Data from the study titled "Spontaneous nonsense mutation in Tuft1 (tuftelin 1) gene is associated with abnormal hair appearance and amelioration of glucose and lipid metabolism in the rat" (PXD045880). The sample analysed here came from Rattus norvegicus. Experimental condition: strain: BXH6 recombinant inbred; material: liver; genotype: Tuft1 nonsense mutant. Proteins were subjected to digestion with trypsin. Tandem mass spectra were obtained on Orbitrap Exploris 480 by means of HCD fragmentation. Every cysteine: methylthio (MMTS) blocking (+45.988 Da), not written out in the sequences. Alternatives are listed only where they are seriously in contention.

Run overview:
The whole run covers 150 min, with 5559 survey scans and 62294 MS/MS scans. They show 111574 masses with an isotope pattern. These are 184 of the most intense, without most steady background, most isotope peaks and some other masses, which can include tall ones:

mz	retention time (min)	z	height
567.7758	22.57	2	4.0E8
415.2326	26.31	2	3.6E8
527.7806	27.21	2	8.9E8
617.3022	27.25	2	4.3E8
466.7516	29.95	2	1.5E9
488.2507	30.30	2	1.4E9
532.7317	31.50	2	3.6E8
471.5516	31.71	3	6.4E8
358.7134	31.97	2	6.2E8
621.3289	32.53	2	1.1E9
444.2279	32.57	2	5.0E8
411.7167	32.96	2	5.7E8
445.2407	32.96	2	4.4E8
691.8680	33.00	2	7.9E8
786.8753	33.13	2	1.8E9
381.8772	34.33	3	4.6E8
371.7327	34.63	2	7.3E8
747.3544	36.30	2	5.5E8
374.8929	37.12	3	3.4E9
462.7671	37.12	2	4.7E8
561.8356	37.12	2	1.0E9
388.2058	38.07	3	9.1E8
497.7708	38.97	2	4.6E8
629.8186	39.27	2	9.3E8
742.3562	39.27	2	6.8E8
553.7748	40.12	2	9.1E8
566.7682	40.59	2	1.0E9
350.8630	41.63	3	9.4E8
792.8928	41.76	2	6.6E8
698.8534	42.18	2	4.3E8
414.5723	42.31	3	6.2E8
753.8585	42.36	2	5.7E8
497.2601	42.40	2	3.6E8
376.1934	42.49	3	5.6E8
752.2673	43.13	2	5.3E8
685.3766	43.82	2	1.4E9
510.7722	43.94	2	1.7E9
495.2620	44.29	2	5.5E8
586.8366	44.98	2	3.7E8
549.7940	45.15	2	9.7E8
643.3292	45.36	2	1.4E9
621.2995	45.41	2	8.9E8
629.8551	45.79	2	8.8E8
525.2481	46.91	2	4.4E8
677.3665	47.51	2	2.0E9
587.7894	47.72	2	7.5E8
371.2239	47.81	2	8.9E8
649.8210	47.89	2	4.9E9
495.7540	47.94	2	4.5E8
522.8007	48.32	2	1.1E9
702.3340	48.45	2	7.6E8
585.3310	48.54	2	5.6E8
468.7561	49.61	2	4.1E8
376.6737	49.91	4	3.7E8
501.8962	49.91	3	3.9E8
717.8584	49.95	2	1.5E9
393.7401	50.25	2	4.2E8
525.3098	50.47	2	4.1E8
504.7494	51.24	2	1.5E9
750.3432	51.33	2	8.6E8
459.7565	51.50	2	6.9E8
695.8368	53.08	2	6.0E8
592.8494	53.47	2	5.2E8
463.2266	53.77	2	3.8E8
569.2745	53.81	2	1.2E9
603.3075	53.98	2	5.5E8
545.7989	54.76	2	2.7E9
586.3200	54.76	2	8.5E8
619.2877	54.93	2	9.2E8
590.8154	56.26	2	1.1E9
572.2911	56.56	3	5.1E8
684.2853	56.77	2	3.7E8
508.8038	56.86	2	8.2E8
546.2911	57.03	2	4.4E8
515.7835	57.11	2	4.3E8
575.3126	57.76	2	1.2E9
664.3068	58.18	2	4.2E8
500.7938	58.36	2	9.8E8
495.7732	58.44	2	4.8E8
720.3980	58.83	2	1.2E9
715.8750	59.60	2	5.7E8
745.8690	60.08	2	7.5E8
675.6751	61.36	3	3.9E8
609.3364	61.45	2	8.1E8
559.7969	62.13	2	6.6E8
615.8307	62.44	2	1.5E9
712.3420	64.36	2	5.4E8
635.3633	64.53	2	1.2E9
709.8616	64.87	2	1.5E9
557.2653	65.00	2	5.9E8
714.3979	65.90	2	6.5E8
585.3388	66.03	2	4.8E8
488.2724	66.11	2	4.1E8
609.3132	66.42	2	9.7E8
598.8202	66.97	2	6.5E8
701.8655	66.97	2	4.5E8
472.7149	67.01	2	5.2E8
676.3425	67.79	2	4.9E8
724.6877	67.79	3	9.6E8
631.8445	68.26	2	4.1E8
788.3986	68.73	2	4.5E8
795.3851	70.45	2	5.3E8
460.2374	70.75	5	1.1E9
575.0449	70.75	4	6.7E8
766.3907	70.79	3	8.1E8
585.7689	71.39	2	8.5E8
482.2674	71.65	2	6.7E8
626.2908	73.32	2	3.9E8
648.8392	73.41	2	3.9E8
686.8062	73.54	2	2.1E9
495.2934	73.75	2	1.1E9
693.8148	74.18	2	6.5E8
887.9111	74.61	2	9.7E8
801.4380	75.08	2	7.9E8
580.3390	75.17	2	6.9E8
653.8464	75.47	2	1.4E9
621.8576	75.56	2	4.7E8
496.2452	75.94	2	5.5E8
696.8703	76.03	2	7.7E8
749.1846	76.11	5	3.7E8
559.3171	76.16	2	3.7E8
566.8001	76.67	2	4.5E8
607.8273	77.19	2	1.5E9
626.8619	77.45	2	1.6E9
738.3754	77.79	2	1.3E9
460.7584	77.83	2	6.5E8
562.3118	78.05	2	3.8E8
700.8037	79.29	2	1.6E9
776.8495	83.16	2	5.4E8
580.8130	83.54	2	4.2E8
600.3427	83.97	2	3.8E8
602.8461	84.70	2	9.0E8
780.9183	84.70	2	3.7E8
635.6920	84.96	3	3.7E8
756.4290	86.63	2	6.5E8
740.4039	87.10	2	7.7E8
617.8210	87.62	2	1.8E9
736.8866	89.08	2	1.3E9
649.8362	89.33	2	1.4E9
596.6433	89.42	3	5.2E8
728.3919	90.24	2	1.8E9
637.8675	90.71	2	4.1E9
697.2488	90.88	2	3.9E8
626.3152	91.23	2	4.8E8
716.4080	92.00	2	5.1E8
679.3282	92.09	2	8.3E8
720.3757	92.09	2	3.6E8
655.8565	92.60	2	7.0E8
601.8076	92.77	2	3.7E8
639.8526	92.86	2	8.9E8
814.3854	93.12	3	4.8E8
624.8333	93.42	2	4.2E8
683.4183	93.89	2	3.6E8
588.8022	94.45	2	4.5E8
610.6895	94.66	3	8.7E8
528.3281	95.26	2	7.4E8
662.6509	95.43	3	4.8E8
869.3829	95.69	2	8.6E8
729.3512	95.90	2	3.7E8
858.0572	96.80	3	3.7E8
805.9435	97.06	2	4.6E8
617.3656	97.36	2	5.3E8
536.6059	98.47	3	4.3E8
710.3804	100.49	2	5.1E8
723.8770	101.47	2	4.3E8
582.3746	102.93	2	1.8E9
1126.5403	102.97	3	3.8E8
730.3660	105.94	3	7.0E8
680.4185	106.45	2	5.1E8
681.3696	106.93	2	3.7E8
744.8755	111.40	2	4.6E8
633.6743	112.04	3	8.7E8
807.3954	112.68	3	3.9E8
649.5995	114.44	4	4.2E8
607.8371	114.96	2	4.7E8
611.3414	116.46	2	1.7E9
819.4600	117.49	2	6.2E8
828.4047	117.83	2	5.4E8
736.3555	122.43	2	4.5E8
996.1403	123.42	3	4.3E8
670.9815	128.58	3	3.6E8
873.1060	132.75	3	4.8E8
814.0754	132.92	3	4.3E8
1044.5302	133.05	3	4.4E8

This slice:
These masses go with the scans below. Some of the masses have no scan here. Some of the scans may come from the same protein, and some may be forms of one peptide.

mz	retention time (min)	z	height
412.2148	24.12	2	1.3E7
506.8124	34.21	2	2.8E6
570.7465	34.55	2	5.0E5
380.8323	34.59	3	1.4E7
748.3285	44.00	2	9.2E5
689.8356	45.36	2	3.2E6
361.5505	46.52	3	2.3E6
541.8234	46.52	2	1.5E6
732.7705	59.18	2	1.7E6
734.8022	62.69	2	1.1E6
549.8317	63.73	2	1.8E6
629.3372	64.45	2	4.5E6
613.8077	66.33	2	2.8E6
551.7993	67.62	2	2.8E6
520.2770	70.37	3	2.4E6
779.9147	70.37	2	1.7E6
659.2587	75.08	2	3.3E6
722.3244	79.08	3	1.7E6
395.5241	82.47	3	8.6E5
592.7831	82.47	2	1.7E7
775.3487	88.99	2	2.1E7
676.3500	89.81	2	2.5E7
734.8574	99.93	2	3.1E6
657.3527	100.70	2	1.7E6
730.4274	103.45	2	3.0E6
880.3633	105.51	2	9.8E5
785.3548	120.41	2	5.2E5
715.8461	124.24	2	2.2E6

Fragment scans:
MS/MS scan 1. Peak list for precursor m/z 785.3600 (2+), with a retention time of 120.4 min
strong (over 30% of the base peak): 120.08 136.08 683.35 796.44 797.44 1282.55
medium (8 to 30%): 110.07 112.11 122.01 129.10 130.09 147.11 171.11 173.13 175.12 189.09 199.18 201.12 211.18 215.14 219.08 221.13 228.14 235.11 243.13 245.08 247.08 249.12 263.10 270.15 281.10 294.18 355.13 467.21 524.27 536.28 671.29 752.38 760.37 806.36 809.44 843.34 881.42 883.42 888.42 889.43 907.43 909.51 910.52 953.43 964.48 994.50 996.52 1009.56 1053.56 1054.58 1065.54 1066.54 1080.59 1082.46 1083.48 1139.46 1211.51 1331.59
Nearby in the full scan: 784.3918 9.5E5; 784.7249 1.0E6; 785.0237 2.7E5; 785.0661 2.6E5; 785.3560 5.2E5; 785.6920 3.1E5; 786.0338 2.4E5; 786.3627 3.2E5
Likeliest peptide: TSVAEEFCSFYLK
Confidence in the match: 90%
Protein: Complement C5 (C5, P08650)
Peaks accounted for:
m/z 120.08: immonium F
m/z 129.10: y1-H2O
m/z 130.09: y1-NH3
m/z 136.08: immonium Y
m/z 147.11: y1
m/z 189.09: b2
m/z 270.15: b3-H2O
m/z 806.36: y6
m/z 953.43: y7
m/z 1082.46: y8
m/z 1211.51: y9
m/z 1282.55: y10

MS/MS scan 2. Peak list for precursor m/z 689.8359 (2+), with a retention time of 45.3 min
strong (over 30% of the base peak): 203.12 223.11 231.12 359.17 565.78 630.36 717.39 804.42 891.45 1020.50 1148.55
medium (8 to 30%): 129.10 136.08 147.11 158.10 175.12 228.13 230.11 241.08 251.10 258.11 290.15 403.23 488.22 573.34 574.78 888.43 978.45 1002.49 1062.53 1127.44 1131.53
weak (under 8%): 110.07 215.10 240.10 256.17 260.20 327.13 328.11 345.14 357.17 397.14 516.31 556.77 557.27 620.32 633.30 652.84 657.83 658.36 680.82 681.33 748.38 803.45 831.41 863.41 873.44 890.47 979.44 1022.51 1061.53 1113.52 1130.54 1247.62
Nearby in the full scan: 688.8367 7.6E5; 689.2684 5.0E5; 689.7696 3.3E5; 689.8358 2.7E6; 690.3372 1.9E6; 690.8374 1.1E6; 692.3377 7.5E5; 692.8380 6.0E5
Likeliest peptide: MVQESSSGGLLDR
Confidence in the match: 99%
Protein: Glutaminase liver isoform, mitochondrial (Gls2, P28492)
Peaks accounted for:
m/z 175.12: y1
m/z 203.12: a2
m/z 228.13: internal VQ
m/z 230.11: internal QE-CO
m/z 231.12: b2
m/z 240.10: internal QE-H2O
m/z 258.11: internal QE
m/z 290.15: y2
m/z 327.13: internal QES-H2O
m/z 345.14: internal QES
m/z 357.17: internal VQE
m/z 359.17: b3
m/z 403.23: y3
m/z 488.22: b4
m/z 516.31: y4
m/z 565.78: y11-H2O^2
m/z 573.34: y5
m/z 574.78: y11^2
m/z 630.36: y6
m/z 717.39: y7
m/z 804.42: y8
m/z 873.44: y9-H2O
m/z 891.45: y9
m/z 1002.49: y10-H2O
m/z 1020.50: y10
m/z 1130.54: y11-H2O
m/z 1131.53: y11-NH3
m/z 1148.55: y11
m/z 1247.62: y12

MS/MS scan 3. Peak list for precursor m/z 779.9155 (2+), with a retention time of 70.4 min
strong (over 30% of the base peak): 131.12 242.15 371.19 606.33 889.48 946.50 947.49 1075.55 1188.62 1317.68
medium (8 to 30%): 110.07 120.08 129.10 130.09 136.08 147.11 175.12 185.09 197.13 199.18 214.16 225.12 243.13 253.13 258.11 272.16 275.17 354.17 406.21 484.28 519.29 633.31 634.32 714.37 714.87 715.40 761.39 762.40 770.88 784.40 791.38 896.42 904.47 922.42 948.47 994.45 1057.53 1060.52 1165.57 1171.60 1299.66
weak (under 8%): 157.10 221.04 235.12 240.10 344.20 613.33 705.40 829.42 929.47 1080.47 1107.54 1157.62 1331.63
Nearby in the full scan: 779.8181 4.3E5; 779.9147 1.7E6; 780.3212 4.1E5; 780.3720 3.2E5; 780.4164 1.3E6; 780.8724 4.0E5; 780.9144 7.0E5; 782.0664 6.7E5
Likeliest peptide: LQEIEGPSVSIMQK
Confidence in the match: 99%
Protein: Collagen alpha-1(XIV) chain (Col14a1, A6HRH1)
Peaks accounted for:
m/z 129.10: y1-H2O
m/z 130.09: y1-NH3
m/z 147.11: y1
m/z 157.10: internal PS-CO
m/z 185.09: internal PS
m/z 214.16: a2
m/z 225.12: b2-NH3
m/z 240.10: internal QE-H2O
m/z 242.15: b2
m/z 243.13: internal EI
m/z 258.11: internal QE
m/z 275.17: y2
m/z 354.17: b3-NH3
m/z 371.19: b3
m/z 406.21: y3
m/z 484.28: b4
m/z 519.29: y4
m/z 606.33: y5
m/z 613.33: b5
m/z 705.40: y6
m/z 714.37: y13-H2O^2
m/z 714.87: y13-H2O^2+i
m/z 889.48: y8
m/z 929.47: y9-NH3
m/z 946.50: y9
m/z 1057.53: y10-H2O
m/z 1075.55: y10
m/z 1171.60: y11-NH3
m/z 1188.62: y11
m/z 1299.66: y12-H2O
m/z 1317.68: y12

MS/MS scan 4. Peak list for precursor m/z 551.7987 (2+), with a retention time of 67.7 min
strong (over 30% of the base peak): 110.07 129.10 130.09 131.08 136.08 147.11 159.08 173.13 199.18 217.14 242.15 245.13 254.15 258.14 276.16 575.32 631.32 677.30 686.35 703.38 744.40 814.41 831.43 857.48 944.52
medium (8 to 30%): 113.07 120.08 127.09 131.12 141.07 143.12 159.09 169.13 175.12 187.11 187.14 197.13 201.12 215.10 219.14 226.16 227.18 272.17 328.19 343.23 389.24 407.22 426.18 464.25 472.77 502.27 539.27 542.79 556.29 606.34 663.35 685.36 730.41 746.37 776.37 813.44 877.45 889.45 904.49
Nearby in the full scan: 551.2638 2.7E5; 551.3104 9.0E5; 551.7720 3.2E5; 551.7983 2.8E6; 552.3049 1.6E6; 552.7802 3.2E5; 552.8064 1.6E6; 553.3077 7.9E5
Likeliest peptide: GTLQQWLEK
Confidence in the match: 99%
Protein: Interferon-induced, double-stranded RNA-activated protein kinase (Eif2ak2, Q63184)
Peaks accounted for:
m/z 129.10: y1-H2O
m/z 130.09: y1-NH3
m/z 131.08: a2
m/z 141.07: b2-H2O
m/z 147.11: y1
m/z 159.08: b2
m/z 159.09: immonium W
m/z 242.15: internal LQ
m/z 254.15: b3-H2O
m/z 258.14: y2-H2O
m/z 276.16: y2
m/z 389.24: y3
m/z 407.22: y6-H2O^2
m/z 464.25: y7-NH3^2
m/z 472.77: y7^2
m/z 542.79: precursor-H2O^2
m/z 556.29: internal LQQW
m/z 575.32: y4
m/z 685.36: y5-H2O
m/z 686.35: y5-NH3
m/z 703.38: y5
m/z 814.41: y6-NH3
m/z 831.43: y6
m/z 944.52: y7

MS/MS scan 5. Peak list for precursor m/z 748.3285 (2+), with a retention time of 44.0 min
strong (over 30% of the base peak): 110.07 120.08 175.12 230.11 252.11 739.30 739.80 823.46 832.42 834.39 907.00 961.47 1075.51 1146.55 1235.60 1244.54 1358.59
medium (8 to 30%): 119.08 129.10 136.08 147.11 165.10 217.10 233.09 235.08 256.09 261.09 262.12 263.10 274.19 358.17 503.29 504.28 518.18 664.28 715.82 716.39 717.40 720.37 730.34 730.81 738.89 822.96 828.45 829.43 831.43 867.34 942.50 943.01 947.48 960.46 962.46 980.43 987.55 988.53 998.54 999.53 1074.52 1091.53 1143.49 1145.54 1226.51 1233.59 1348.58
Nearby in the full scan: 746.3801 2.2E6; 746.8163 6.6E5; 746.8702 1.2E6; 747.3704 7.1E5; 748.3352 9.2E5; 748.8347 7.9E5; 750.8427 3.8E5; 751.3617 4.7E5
Likeliest peptide: HNTYLQECTGQR
Confidence in the match: 99%
Protein: E3 ubiquitin-protein ligase UBR4 (Ubr4, Q2TL32)
Peaks accounted for:
m/z 110.07: immonium H
m/z 136.08: immonium Y
m/z 175.12: y1
m/z 235.08: b2-NH3
m/z 252.11: b2
m/z 739.80: precursor-NH3^2
m/z 867.34: y7
m/z 980.43: y8
m/z 1143.49: y9
m/z 1244.54: y10
m/z 1358.59: y11

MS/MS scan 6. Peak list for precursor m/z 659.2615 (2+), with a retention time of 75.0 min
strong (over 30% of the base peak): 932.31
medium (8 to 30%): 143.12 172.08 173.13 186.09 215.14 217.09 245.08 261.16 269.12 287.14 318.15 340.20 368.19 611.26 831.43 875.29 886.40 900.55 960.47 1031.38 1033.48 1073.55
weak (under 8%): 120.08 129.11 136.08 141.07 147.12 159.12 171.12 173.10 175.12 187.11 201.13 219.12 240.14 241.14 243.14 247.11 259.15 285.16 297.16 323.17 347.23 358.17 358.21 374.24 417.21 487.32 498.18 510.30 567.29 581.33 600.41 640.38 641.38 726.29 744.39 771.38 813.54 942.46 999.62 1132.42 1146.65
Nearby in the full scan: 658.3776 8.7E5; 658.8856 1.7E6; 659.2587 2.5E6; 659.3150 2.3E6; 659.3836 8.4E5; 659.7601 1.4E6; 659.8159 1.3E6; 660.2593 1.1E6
Likeliest peptide: GGATVGCDLSSCR
Confidence in the match: 99%
Protein: PHD finger protein 11 (Phf11, Q5I0E2)
Peaks accounted for:
m/z 269.12: b4-H2O
m/z 287.14: b4
m/z 368.19: b5-H2O
m/z 498.18: y4
m/z 611.26: y5
m/z 726.29: y6
m/z 875.29: y7
m/z 932.31: y8
m/z 1031.38: y9
m/z 1132.42: y10

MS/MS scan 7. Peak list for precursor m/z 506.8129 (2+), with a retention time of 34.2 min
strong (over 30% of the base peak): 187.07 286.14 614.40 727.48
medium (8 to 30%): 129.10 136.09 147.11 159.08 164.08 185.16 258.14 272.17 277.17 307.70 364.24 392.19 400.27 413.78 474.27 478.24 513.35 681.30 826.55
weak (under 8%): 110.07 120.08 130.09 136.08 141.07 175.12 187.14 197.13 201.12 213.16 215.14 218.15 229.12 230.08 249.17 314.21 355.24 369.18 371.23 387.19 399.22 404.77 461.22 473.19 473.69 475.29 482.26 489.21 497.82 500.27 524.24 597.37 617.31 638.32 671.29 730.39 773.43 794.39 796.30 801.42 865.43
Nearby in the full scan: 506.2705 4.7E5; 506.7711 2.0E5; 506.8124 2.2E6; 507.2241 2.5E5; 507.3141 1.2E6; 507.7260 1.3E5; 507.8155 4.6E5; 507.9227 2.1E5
Likeliest peptide: GEVITLKPR
Confidence in the match: 99%
Protein: Dihydropyrimidinase (Dpys, Q63150)
Peaks accounted for:
m/z 159.08: a2
m/z 175.12: y1
m/z 185.16: internal VI-CO
m/z 187.07: b2
m/z 187.14: internal IT-CO
m/z 197.13: internal IT-H2O
m/z 201.12: internal EV-CO
m/z 213.16: internal VI
m/z 215.14: internal IT
m/z 229.12: internal EV
m/z 258.14: a3
m/z 272.17: y2
m/z 286.14: b3
m/z 307.70: y5^2
m/z 314.21: internal VIT
m/z 355.24: y6-H2O^2
m/z 364.24: y6^2
m/z 371.23: b7^2
m/z 399.22: b4
m/z 400.27: y3
m/z 404.77: y7-H2O^2
m/z 413.78: y7^2
m/z 482.26: b5-H2O
m/z 500.27: b5
m/z 513.35: y4
m/z 597.37: y5-NH3
m/z 614.40: y5
m/z 727.48: y6
m/z 826.55: y7

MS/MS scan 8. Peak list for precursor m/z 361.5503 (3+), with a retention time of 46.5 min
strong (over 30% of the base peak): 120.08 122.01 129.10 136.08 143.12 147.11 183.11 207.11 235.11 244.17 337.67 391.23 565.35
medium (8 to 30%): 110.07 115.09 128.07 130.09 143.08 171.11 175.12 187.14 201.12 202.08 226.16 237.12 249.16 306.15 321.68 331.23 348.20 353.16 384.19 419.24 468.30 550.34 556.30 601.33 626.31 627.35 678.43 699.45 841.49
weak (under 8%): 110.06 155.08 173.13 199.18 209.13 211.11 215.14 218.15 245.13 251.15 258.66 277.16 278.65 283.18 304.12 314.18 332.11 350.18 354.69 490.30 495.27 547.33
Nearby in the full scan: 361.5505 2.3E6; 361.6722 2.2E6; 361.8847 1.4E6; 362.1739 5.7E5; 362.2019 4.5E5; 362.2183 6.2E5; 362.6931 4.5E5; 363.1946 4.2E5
Likeliest peptide: VAAYIPHLAK
Confidence in the match: 99%
Protein: Glutaminase liver isoform, mitochondrial (Gls2, P28492)
Peaks accounted for:
m/z 110.07: immonium H
m/z 129.10: y1-H2O
m/z 130.09: y1-NH3
m/z 136.08: immonium Y
m/z 143.12: a2
m/z 147.11: y1
m/z 171.11: b2
m/z 201.12: y2-NH3
m/z 218.15: y2
m/z 283.18: y5^2
m/z 306.15: internal AAY
m/z 331.23: y3
m/z 348.20: internal IPH
m/z 419.24: internal PHLA
m/z 468.30: y4
m/z 565.35: y5
m/z 678.43: y6
m/z 841.49: y7

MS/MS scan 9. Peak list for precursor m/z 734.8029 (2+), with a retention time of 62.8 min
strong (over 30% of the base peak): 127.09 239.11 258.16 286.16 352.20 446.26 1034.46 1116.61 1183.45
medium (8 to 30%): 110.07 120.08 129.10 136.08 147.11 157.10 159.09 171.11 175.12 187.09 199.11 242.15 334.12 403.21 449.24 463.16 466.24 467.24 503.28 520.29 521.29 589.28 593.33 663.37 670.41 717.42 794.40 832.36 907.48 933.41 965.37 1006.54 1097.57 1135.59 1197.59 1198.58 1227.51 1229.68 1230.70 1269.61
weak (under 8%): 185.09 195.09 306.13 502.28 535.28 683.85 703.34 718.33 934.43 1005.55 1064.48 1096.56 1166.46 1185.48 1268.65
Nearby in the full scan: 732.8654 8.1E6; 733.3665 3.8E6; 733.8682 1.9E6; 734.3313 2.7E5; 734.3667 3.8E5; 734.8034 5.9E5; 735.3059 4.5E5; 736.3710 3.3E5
Likeliest peptide: VWCTTNEGEPMR
Confidence in the match: 99%
Protein: E3 ubiquitin-protein ligase UBR4 (Ubr4, Q2TL32)
Peaks accounted for:
m/z 159.09: immonium W
m/z 175.12: y1
m/z 258.16: a2
m/z 286.16: b2
m/z 403.21: y3
m/z 589.28: y5
m/z 718.33: y6
m/z 832.36: y7
m/z 933.41: y8
m/z 1034.46: y9
m/z 1183.45: y10

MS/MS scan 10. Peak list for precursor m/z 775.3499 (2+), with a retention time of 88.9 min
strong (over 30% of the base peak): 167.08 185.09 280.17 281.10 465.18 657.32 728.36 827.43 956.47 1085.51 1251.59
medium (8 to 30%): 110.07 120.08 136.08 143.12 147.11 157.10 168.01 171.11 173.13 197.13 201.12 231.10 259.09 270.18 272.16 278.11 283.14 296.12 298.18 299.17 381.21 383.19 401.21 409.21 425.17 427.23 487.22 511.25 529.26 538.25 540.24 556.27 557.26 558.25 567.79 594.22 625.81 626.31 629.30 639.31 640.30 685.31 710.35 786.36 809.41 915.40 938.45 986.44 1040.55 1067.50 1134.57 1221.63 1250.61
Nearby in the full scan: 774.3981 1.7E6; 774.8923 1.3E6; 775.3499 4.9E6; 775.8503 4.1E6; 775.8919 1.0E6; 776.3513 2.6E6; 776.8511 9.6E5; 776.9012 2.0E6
Likeliest peptide: AVTEGAQAVEEPSIC
Confidence in the match: 99%
Protein: NADH-ubiquinone oxidoreductase 75 kDa subunit, mitochondrial (Ndufs1, Q66HF1)
Peaks accounted for:
m/z 143.12: a2
m/z 157.10: internal PS-CO
m/z 167.08: internal PS-H2O
m/z 168.01: y1
m/z 171.11: b2
m/z 173.13: internal VT-CO
m/z 185.09: internal PS
m/z 201.12: internal VT
m/z 231.10: internal TE
m/z 259.09: internal EE
m/z 272.16: b3
m/z 280.17: internal PSI-H2O
m/z 281.10: y2
m/z 298.18: internal PSI
m/z 383.19: b4-H2O
m/z 401.21: b4
m/z 465.18: y4
m/z 511.25: b6-H2O
m/z 529.26: b6
m/z 639.31: b7-H2O
m/z 640.30: b7-NH3
m/z 657.32: b7
m/z 710.35: b8-H2O
m/z 728.36: b8
m/z 809.41: b9-H2O
m/z 827.43: b9
m/z 938.45: b10-H2O
m/z 956.47: b10
m/z 1067.50: b11-H2O
m/z 1085.51: b11
m/z 1251.59: b13-H2O

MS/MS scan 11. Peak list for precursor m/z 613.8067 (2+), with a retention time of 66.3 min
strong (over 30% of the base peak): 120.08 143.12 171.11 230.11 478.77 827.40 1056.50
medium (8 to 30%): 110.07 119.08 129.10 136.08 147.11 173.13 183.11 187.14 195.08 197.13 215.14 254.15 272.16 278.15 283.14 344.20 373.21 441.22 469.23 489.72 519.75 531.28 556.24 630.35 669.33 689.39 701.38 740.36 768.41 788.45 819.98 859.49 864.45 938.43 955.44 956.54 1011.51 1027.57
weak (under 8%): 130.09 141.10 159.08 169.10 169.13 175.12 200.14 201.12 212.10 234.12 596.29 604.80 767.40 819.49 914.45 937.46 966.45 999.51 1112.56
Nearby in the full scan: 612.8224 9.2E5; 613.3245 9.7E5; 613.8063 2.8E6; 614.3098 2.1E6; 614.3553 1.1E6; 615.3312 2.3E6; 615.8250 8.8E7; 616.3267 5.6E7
Likeliest peptide: GITQSALDYMK
Confidence in the match: 99%
Protein: E3 ubiquitin-protein ligase UBR4 (Ubr4, Q2TL32)
Peaks accounted for:
m/z 129.10: y1-H2O
m/z 130.09: y1-NH3
m/z 136.08: immonium Y
m/z 143.12: a2
m/z 147.11: y1
m/z 159.08: internal SA
m/z 171.11: b2
m/z 187.14: internal IT-CO
m/z 197.13: internal IT-H2O
m/z 212.10: internal TQ-H2O
m/z 215.14: internal IT
m/z 230.11: internal TQ
m/z 254.15: b3-H2O
m/z 272.16: b3
m/z 278.15: y2
m/z 441.22: y3
m/z 469.23: y8-H2O^2
m/z 519.75: y9-H2O^2
m/z 556.24: y4
m/z 604.80: precursor-H2O^2
m/z 669.33: y5
m/z 740.36: y6
m/z 827.40: y7
m/z 938.43: y8-NH3
m/z 1056.50: y9

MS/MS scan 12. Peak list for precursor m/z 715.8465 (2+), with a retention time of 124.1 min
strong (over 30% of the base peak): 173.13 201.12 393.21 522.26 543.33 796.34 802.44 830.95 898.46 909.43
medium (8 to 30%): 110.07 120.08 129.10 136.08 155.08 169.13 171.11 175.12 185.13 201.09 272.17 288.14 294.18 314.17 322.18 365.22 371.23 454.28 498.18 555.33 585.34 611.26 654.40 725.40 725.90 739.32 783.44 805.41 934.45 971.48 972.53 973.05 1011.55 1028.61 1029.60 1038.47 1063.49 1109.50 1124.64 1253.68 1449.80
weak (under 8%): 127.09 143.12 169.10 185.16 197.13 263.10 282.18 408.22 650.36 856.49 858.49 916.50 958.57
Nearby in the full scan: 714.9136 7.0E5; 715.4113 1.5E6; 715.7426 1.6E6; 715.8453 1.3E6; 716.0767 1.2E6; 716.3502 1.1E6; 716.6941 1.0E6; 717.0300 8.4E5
Likeliest peptide: (-17.03)-QPIAEIGQICSSR
Confidence in the match: 99%
Protein: Cysteine desulfurase (Nfs1, Q99P39)
Peaks accounted for:
m/z 175.12: y1
m/z 282.18: internal PIA
m/z 294.18: a3
m/z 314.17: internal IAE
m/z 322.18: b3
m/z 365.22: a4
m/z 393.21: b4
m/z 498.18: y4
m/z 522.26: b5
m/z 611.26: y5
m/z 739.32: y6
m/z 796.34: y7
m/z 909.43: y8
m/z 1038.47: y9
m/z 1109.50: y10

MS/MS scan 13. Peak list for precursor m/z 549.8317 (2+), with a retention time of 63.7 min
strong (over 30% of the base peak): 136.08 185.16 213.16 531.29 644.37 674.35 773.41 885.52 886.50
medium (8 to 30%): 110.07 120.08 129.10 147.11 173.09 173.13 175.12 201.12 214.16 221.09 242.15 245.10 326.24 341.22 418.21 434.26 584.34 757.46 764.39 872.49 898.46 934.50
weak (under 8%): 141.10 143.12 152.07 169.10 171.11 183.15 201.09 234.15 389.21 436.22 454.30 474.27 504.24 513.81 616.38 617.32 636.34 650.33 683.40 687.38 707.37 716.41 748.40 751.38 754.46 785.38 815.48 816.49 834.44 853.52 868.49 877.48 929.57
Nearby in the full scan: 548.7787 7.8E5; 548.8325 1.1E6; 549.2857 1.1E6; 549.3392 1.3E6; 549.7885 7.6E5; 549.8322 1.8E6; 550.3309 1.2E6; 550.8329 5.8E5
Likeliest peptide: VIIVGLDNAGK
Confidence in the match: 99%
Protein: ADP-ribosylation factor-like protein 5A (Arl5a, P51646)
Peaks accounted for:
m/z 129.10: y1-H2O
m/z 147.11: y1
m/z 185.16: a2
m/z 213.16: b2
m/z 326.24: b3
m/z 389.21: y4
m/z 504.24: y5
m/z 617.32: y6
m/z 674.35: y7
m/z 773.41: y8
m/z 868.49: y9-H2O
m/z 886.50: y9

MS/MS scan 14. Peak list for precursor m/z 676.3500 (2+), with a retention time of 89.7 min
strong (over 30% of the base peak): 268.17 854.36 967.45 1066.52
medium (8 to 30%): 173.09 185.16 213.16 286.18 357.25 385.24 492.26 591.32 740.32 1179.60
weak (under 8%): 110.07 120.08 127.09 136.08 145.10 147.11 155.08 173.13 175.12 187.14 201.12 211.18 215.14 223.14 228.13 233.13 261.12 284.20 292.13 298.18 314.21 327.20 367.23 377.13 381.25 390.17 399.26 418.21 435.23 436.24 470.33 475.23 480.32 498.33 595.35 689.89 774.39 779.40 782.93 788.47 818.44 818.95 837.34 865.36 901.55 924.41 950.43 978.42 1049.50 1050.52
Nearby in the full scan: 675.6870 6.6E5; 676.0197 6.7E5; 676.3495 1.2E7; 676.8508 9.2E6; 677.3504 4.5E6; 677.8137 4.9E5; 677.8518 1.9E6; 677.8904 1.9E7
Likeliest peptide: ATLVLNCVGPYR
Confidence in the match: 99%
Protein: Saccharopine dehydrogenase-like oxidoreductase (Sccpdh, Q6AY30)
Peaks accounted for:
m/z 136.08: immonium Y
m/z 145.10: a2
m/z 155.08: b2-H2O
m/z 173.09: b2
m/z 175.12: y1
m/z 185.16: internal LV-CO
m/z 187.14: internal TL-CO
m/z 213.16: internal LV
m/z 215.14: internal TL
m/z 228.13: internal LN
m/z 233.13: internal PY-CO
m/z 261.12: internal PY
m/z 268.17: b3-H2O
m/z 286.18: b3
m/z 314.21: internal TLV
m/z 327.20: internal VLN
m/z 357.25: a4
m/z 367.23: b4-H2O
m/z 377.13: internal LNC
m/z 385.24: b4
m/z 418.21: y3-NH3
m/z 435.23: y3
m/z 470.33: a5
m/z 475.23: y4-NH3
m/z 480.32: b5-H2O
m/z 492.26: y4
m/z 498.33: b5
m/z 591.32: y5
m/z 595.35: b6-NH3
m/z 740.32: y6
m/z 837.34: y7-NH3
m/z 854.36: y7
m/z 950.43: y8-NH3
m/z 967.45: y8
m/z 1049.50: y9-NH3
m/z 1066.52: y9
m/z 1179.60: y10

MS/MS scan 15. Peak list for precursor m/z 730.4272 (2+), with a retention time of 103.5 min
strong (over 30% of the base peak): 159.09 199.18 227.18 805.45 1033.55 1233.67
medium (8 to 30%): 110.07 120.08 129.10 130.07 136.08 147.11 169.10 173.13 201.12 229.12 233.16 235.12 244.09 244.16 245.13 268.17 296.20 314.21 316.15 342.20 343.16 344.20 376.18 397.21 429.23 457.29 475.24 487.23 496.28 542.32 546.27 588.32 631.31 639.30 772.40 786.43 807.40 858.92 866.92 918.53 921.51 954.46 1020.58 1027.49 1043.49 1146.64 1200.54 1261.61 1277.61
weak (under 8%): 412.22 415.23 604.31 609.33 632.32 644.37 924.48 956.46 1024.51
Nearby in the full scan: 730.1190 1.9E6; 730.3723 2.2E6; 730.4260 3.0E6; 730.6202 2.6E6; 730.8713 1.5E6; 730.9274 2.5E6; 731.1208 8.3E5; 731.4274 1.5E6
Likeliest peptide: IISLDLPVAEVYK
Confidence in the match: 99%
Protein: E3 ubiquitin-protein ligase UBR4 (Ubr4, Q2TL32)
Peaks accounted for:
m/z 129.10: y1-H2O
m/z 136.08: immonium Y
m/z 147.11: y1
m/z 199.18: a2
m/z 227.18: b2
m/z 268.17: internal PVA
m/z 296.20: b3-H2O
m/z 314.21: b3
m/z 316.15: internal SLD
m/z 342.20: internal LDL
m/z 397.21: internal PVAE
m/z 429.23: internal ISLD
m/z 496.28: internal PVAEV
m/z 542.32: b5
m/z 609.33: y5
m/z 805.45: y7
m/z 918.53: y8
m/z 1033.55: y9
m/z 1146.64: y10
m/z 1233.67: y11

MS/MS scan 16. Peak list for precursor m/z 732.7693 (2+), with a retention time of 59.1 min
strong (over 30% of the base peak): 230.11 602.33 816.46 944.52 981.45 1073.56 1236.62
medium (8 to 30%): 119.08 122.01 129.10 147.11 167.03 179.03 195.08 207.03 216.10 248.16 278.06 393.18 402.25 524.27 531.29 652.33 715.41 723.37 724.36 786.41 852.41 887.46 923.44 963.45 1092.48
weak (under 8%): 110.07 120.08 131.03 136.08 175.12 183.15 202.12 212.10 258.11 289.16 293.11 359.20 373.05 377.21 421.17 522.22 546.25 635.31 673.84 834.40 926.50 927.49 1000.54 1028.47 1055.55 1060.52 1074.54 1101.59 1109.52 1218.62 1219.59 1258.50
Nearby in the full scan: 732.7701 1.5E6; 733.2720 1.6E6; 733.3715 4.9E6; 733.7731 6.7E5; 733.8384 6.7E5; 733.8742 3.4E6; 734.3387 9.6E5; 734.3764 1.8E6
Likeliest peptide: GCCQEEAQFETK
Confidence in the match: 99%
Protein: Selenoprotein F (Selenof, Q923V8)
Peaks accounted for:
m/z 120.08: immonium F
m/z 129.10: y1-H2O
m/z 147.11: y1
m/z 179.03: a2
m/z 207.03: b2
m/z 248.16: y2
m/z 377.21: y3
m/z 524.27: y4
m/z 546.25: y9-H2O^2
m/z 635.31: y5-NH3
m/z 652.33: y5
m/z 723.37: y6
m/z 834.40: y7-H2O
m/z 852.41: y7
m/z 963.45: y8-H2O
m/z 981.45: y8
m/z 1092.48: y9-NH3
m/z 1109.52: y9
m/z 1258.50: y10
Probably mixed in: TQYEQTLAELNR [z=2] - y1 175.12, b2 230.11, y2 289.16, b3 393.18, y3 402.25, b4 522.22, y4 531.29, y5 602.33, y6 715.41, y7 816.46, y8 944.52, y9 1073.56, y10 1236.62

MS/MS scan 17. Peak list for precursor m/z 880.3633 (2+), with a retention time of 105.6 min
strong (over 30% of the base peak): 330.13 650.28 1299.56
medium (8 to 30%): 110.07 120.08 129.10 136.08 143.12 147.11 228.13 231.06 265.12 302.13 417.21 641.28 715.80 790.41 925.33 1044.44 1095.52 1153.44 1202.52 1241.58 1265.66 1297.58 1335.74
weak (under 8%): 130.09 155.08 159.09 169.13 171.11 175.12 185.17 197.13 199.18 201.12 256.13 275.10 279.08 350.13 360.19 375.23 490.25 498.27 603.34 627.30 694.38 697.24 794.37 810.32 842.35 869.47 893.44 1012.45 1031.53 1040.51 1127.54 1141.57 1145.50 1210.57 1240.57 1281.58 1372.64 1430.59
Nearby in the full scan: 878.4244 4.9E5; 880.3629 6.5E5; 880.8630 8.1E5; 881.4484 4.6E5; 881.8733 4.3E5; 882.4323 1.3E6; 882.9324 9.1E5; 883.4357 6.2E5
Likeliest peptide: DDVMPGTYCEIDLDK
Confidence in the match: 99%
Protein: Transmembrane 9 superfamily member (Tm9sf3, D3ZUD8)
Peaks accounted for:
m/z 129.10: y1-H2O
m/z 130.09: y1-NH3
m/z 136.08: immonium Y
m/z 147.11: y1
m/z 155.08: internal PG
m/z 231.06: b2
m/z 256.13: internal PGT
m/z 265.12: internal TY
m/z 302.13: a3
m/z 330.13: b3
m/z 375.23: y3
m/z 490.25: y4
m/z 603.34: y5
m/z 641.28: y11-H2O^2
m/z 650.28: y11^2
m/z 715.80: y12^2
m/z 1044.44: y8
m/z 1145.50: y9
m/z 1202.52: y10
m/z 1299.56: y11
m/z 1430.59: y12

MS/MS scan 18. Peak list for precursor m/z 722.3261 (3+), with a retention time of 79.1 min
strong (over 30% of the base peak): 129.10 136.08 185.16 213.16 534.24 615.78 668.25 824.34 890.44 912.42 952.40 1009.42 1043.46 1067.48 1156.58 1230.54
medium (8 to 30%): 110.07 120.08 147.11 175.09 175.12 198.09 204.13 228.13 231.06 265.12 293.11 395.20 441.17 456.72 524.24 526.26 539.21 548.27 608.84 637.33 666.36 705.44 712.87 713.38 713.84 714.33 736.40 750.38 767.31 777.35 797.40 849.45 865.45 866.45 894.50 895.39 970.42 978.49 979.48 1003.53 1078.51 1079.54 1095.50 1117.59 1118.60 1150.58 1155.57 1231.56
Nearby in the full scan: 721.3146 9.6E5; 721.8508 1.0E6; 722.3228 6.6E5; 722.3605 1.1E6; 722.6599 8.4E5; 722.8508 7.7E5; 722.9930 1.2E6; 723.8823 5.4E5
Likeliest peptide: TAIHTAAMDMLGGAGVESQCR
Confidence in the match: 99%
Protein: Hydroxysteroid dehydrogenase-like protein 2 (Hsdl2, Q4V8F9)
Peaks accounted for:
m/z 110.07: immonium H
m/z 175.12: y1
m/z 228.13: internal LGG
m/z 456.72: b9^2
m/z 539.21: y4
m/z 666.36: b7
m/z 668.25: y5
m/z 797.40: b8
m/z 824.34: y7
m/z 912.42: b9
m/z 952.40: y9
m/z 1009.42: y10
m/z 1043.46: b10

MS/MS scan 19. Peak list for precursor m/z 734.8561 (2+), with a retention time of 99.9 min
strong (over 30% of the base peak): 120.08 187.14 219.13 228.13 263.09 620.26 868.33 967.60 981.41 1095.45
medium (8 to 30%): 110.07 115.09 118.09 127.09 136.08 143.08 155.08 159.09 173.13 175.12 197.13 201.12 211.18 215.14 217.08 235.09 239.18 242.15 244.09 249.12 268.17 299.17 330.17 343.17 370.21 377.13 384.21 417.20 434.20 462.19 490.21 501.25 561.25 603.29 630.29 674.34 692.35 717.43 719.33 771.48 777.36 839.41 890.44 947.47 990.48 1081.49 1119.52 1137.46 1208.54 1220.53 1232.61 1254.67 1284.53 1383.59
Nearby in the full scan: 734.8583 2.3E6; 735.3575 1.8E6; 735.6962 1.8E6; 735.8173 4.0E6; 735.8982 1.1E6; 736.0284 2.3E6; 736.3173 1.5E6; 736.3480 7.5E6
Likeliest peptide: AAVQMEFLGSSETV
Confidence in the match: 99%
Protein: a variant or close relative of Solute carrier family 2, facilitated glucose transporter member 2 (Slc2a2, P12336)
Peaks accounted for:
m/z 115.09: a2
m/z 118.09: y1
m/z 120.08: immonium F
m/z 143.08: b2
m/z 201.12: y2-H2O
m/z 219.13: y2
m/z 242.15: b3
m/z 299.17: internal AVQ
m/z 330.17: y3-H2O
m/z 370.21: b4
m/z 417.20: y4-H2O
m/z 501.25: b5
m/z 561.25: y6-H2O
m/z 630.29: b6
m/z 674.34: y7-H2O
m/z 692.35: y7
m/z 777.36: b7
m/z 839.41: y8
m/z 890.44: b8
m/z 947.47: b9
m/z 1081.49: y10-H2O
Probably mixed in: LCLNICVGESGDR [z=2] - y1 175.12, b2 263.09, y4 434.20, b4 490.21, y6 620.26, y7 719.33, y8 868.33, y9 981.41, y10 1095.45, y11 1208.54

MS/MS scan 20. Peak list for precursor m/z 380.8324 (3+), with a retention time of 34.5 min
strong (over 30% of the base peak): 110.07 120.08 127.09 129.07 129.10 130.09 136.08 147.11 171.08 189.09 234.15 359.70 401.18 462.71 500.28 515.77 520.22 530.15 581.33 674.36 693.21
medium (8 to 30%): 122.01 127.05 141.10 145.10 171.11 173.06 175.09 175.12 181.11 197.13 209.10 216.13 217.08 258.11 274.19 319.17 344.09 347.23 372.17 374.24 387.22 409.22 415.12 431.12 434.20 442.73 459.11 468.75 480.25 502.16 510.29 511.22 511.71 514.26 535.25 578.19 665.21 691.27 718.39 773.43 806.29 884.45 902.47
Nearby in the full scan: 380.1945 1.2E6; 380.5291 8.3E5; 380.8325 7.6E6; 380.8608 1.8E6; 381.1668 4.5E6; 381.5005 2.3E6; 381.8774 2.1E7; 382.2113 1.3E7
Likeliest peptide: TDGCHAYLSK
Confidence in the match: 99%
Protein: Adenylyl cyclase-associated protein 1 (Cap1, Q08163)
Peaks accounted for:
m/z 110.07: immonium H
m/z 129.10: y1-H2O
m/z 130.09: y1-NH3
m/z 136.08: immonium Y
m/z 147.11: y1
m/z 173.06: internal DG
m/z 181.11: internal HA-CO
m/z 189.09: a2
m/z 209.10: internal HA
m/z 216.13: y2-H2O
m/z 217.08: b2
m/z 234.15: y2
m/z 344.09: internal GCH
m/z 347.23: y3
m/z 359.70: y6^2
m/z 372.17: internal HAY
m/z 415.12: internal GCHA
m/z 434.20: y7^2
m/z 459.11: internal DGCH
m/z 462.71: y8^2
m/z 510.29: y4
m/z 511.22: y9-H2O^2
m/z 511.71: y9-NH3^2
m/z 520.22: y9^2
m/z 581.33: y5
m/z 718.39: y6

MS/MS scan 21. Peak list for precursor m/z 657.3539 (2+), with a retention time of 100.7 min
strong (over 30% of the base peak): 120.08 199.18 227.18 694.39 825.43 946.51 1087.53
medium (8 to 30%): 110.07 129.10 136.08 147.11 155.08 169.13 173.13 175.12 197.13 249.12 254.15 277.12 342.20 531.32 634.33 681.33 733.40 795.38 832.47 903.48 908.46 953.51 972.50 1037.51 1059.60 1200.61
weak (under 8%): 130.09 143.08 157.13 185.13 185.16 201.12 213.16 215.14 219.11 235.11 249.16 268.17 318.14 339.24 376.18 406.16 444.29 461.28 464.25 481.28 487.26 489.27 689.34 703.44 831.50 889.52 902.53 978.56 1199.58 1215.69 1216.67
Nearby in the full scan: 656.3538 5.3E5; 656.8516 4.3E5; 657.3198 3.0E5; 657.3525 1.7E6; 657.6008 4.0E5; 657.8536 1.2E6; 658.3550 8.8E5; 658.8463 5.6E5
Likeliest peptide: LIDFMYSGVLR
Confidence in the match: 99%
Protein: Zinc finger and BTB domain containing 20 (Zbtb20, D4A1U1)
Peaks accounted for:
m/z 120.08: immonium F
m/z 136.08: immonium Y
m/z 175.12: y1
m/z 185.16: internal VL-CO
m/z 199.18: a2
m/z 213.16: internal VL
m/z 227.18: b2
m/z 342.20: b3
m/z 376.18: internal IDF
m/z 444.29: y4
m/z 461.28: a4
m/z 489.27: b4
m/z 531.32: y5
m/z 694.39: y6
m/z 825.43: y7
m/z 972.50: y8
m/z 1087.53: y9
m/z 1200.61: y10

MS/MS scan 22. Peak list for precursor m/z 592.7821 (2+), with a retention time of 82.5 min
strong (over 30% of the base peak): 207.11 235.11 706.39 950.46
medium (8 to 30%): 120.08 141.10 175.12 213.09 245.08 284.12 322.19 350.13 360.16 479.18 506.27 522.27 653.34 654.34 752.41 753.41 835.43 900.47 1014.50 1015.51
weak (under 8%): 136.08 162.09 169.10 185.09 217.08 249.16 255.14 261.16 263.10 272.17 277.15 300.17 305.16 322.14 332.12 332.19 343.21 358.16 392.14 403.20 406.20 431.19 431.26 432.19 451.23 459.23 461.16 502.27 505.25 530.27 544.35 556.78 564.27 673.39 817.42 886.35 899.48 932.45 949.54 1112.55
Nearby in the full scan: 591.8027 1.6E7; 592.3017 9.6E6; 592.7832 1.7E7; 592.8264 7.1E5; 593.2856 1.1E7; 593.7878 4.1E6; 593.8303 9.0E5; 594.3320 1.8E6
Likeliest peptide: SFDEIAAEFR
Confidence in the match: 99%
Protein: Solute carrier family 2, facilitated glucose transporter member 2 (Slc2a2, P12336)
Peaks accounted for:
m/z 120.08: immonium F
m/z 175.12: y1
m/z 207.11: a2
m/z 217.08: internal DE-CO
m/z 235.11: b2
m/z 245.08: internal DE
m/z 263.10: internal FD
m/z 305.16: y2-NH3
m/z 322.14: a3
m/z 322.19: y2
m/z 332.12: b3-H2O
m/z 350.13: b3
m/z 358.16: internal DEI
m/z 392.14: internal FDE
m/z 451.23: y3
m/z 461.16: b4-H2O
m/z 479.18: b4
m/z 522.27: y4
m/z 706.39: y6
m/z 817.42: y7-H2O
m/z 835.43: y7
m/z 932.45: y8-H2O
m/z 950.46: y8
Probably mixed in: APDFVFYAPR [z=2] - b2 169.10, y2 272.17, b3 284.12, y3 343.21, b4 431.19, y4 506.27, y5 653.34, y6 752.41, y7 899.48, y8 1014.50

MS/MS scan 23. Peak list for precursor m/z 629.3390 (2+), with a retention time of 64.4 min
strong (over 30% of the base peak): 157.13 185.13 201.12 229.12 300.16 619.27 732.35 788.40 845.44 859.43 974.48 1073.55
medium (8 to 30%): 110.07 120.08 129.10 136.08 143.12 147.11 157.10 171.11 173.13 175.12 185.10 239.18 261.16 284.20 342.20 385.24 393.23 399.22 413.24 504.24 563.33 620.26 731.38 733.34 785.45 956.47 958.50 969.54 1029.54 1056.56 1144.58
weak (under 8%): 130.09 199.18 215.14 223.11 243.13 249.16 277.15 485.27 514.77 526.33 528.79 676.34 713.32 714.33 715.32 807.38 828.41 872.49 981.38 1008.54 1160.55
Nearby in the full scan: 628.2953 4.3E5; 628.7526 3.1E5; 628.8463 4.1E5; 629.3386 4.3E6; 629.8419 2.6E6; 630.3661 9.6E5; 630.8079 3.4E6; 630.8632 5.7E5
Likeliest peptide: LAVEILDNENK
Confidence in the match: 99%
Protein: Interferon-induced, double-stranded RNA-activated protein kinase (Eif2ak2, Q63184)
Peaks accounted for:
m/z 129.10: y1-H2O
m/z 130.09: y1-NH3
m/z 143.12: internal AV-CO
m/z 147.11: y1
m/z 157.13: a2
m/z 171.11: internal AV
m/z 185.13: b2
m/z 201.12: internal VE-CO
m/z 215.14: internal EI-CO
m/z 229.12: internal VE
m/z 243.13: internal EI
m/z 261.16: y2
m/z 284.20: b3
m/z 300.16: internal AVE
m/z 342.20: internal VEI
m/z 385.24: a4
m/z 413.24: b4
m/z 504.24: y4
m/z 526.33: b5
m/z 619.27: y5
m/z 714.33: y6-H2O
m/z 715.32: y6-NH3
m/z 732.35: y6
m/z 828.41: y7-NH3
m/z 845.44: y7
m/z 956.47: y8-H2O
m/z 974.48: y8
m/z 1073.55: y9
m/z 1144.58: y10

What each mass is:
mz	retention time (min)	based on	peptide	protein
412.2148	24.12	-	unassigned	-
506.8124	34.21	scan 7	GEVITLKPR	Dpys
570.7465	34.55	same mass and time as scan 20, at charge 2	TDGCHAYLSK	Cap1
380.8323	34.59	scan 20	TDGCHAYLSK	Cap1
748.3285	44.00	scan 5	HNTYLQECTGQR	Ubr4
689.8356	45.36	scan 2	MVQESSSGGLLDR	Gls2
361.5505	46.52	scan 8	VAAYIPHLAK	Gls2
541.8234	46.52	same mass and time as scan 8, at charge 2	VAAYIPHLAK	Gls2
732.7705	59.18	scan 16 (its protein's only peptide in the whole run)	GCCQEEAQFETK	Selenof (rests on one peptide)
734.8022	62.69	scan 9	VWCTTNEGEPMR	Ubr4
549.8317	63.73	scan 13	VIIVGLDNAGK	Arl5a
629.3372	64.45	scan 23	LAVEILDNENK	Eif2ak2
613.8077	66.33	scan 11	GITQSALDYMK	Ubr4
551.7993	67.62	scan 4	GTLQQWLEK	Eif2ak2
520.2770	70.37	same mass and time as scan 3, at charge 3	LQEIEGPSVSIMQK	Col14a1
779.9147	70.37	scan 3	LQEIEGPSVSIMQK	Col14a1
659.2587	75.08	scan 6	GGATVGCDLSSCR	Phf11
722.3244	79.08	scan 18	TAIHTAAMDMLGGAGVESQCR	Hsdl2
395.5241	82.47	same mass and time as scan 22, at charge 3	SFDEIAAEFR	Slc2a2
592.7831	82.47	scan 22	SFDEIAAEFR	Slc2a2
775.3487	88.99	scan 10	AVTEGAQAVEEPSIC	Ndufs1
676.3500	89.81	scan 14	ATLVLNCVGPYR	Sccpdh
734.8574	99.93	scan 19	AAVQMEFLGSSETV	a variant or close relative of Slc2a2
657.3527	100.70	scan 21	LIDFMYSGVLR	Zbtb20
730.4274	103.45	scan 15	IISLDLPVAEVYK	Ubr4
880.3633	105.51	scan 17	DDVMPGTYCEIDLDK	Tm9sf3
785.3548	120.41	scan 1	TSVAEEFCSFYLK	C5
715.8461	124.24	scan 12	(-17.03)-QPIAEIGQICSSR	Nfs1

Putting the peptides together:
- Scans 2 and 8: 2 peptides of Glutaminase liver isoform, mitochondrial (Gls2, P28492). These scans cover residues 118-130 and 179-188 of its 602 residues.
- Scans 4 and 23: 2 peptides of Interferon-induced, double-stranded RNA-activated protein kinase (Eif2ak2, Q63184). These scans cover residues 69-79 and 331-339 of its 513 residues.
- Scans 5, 9, 11 and 15: 4 peptides of E3 ubiquitin-protein ligase UBR4 (Ubr4, Q2TL32). These scans cover residues 4425-4437, 4439-4450, 4697-4707 and 4950-4961 of its 5194 residues.
- Scans 19 and 22: 2 peptides of Solute carrier family 2, facilitated glucose transporter member 2 (Slc2a2, P12336) or of its close relatives.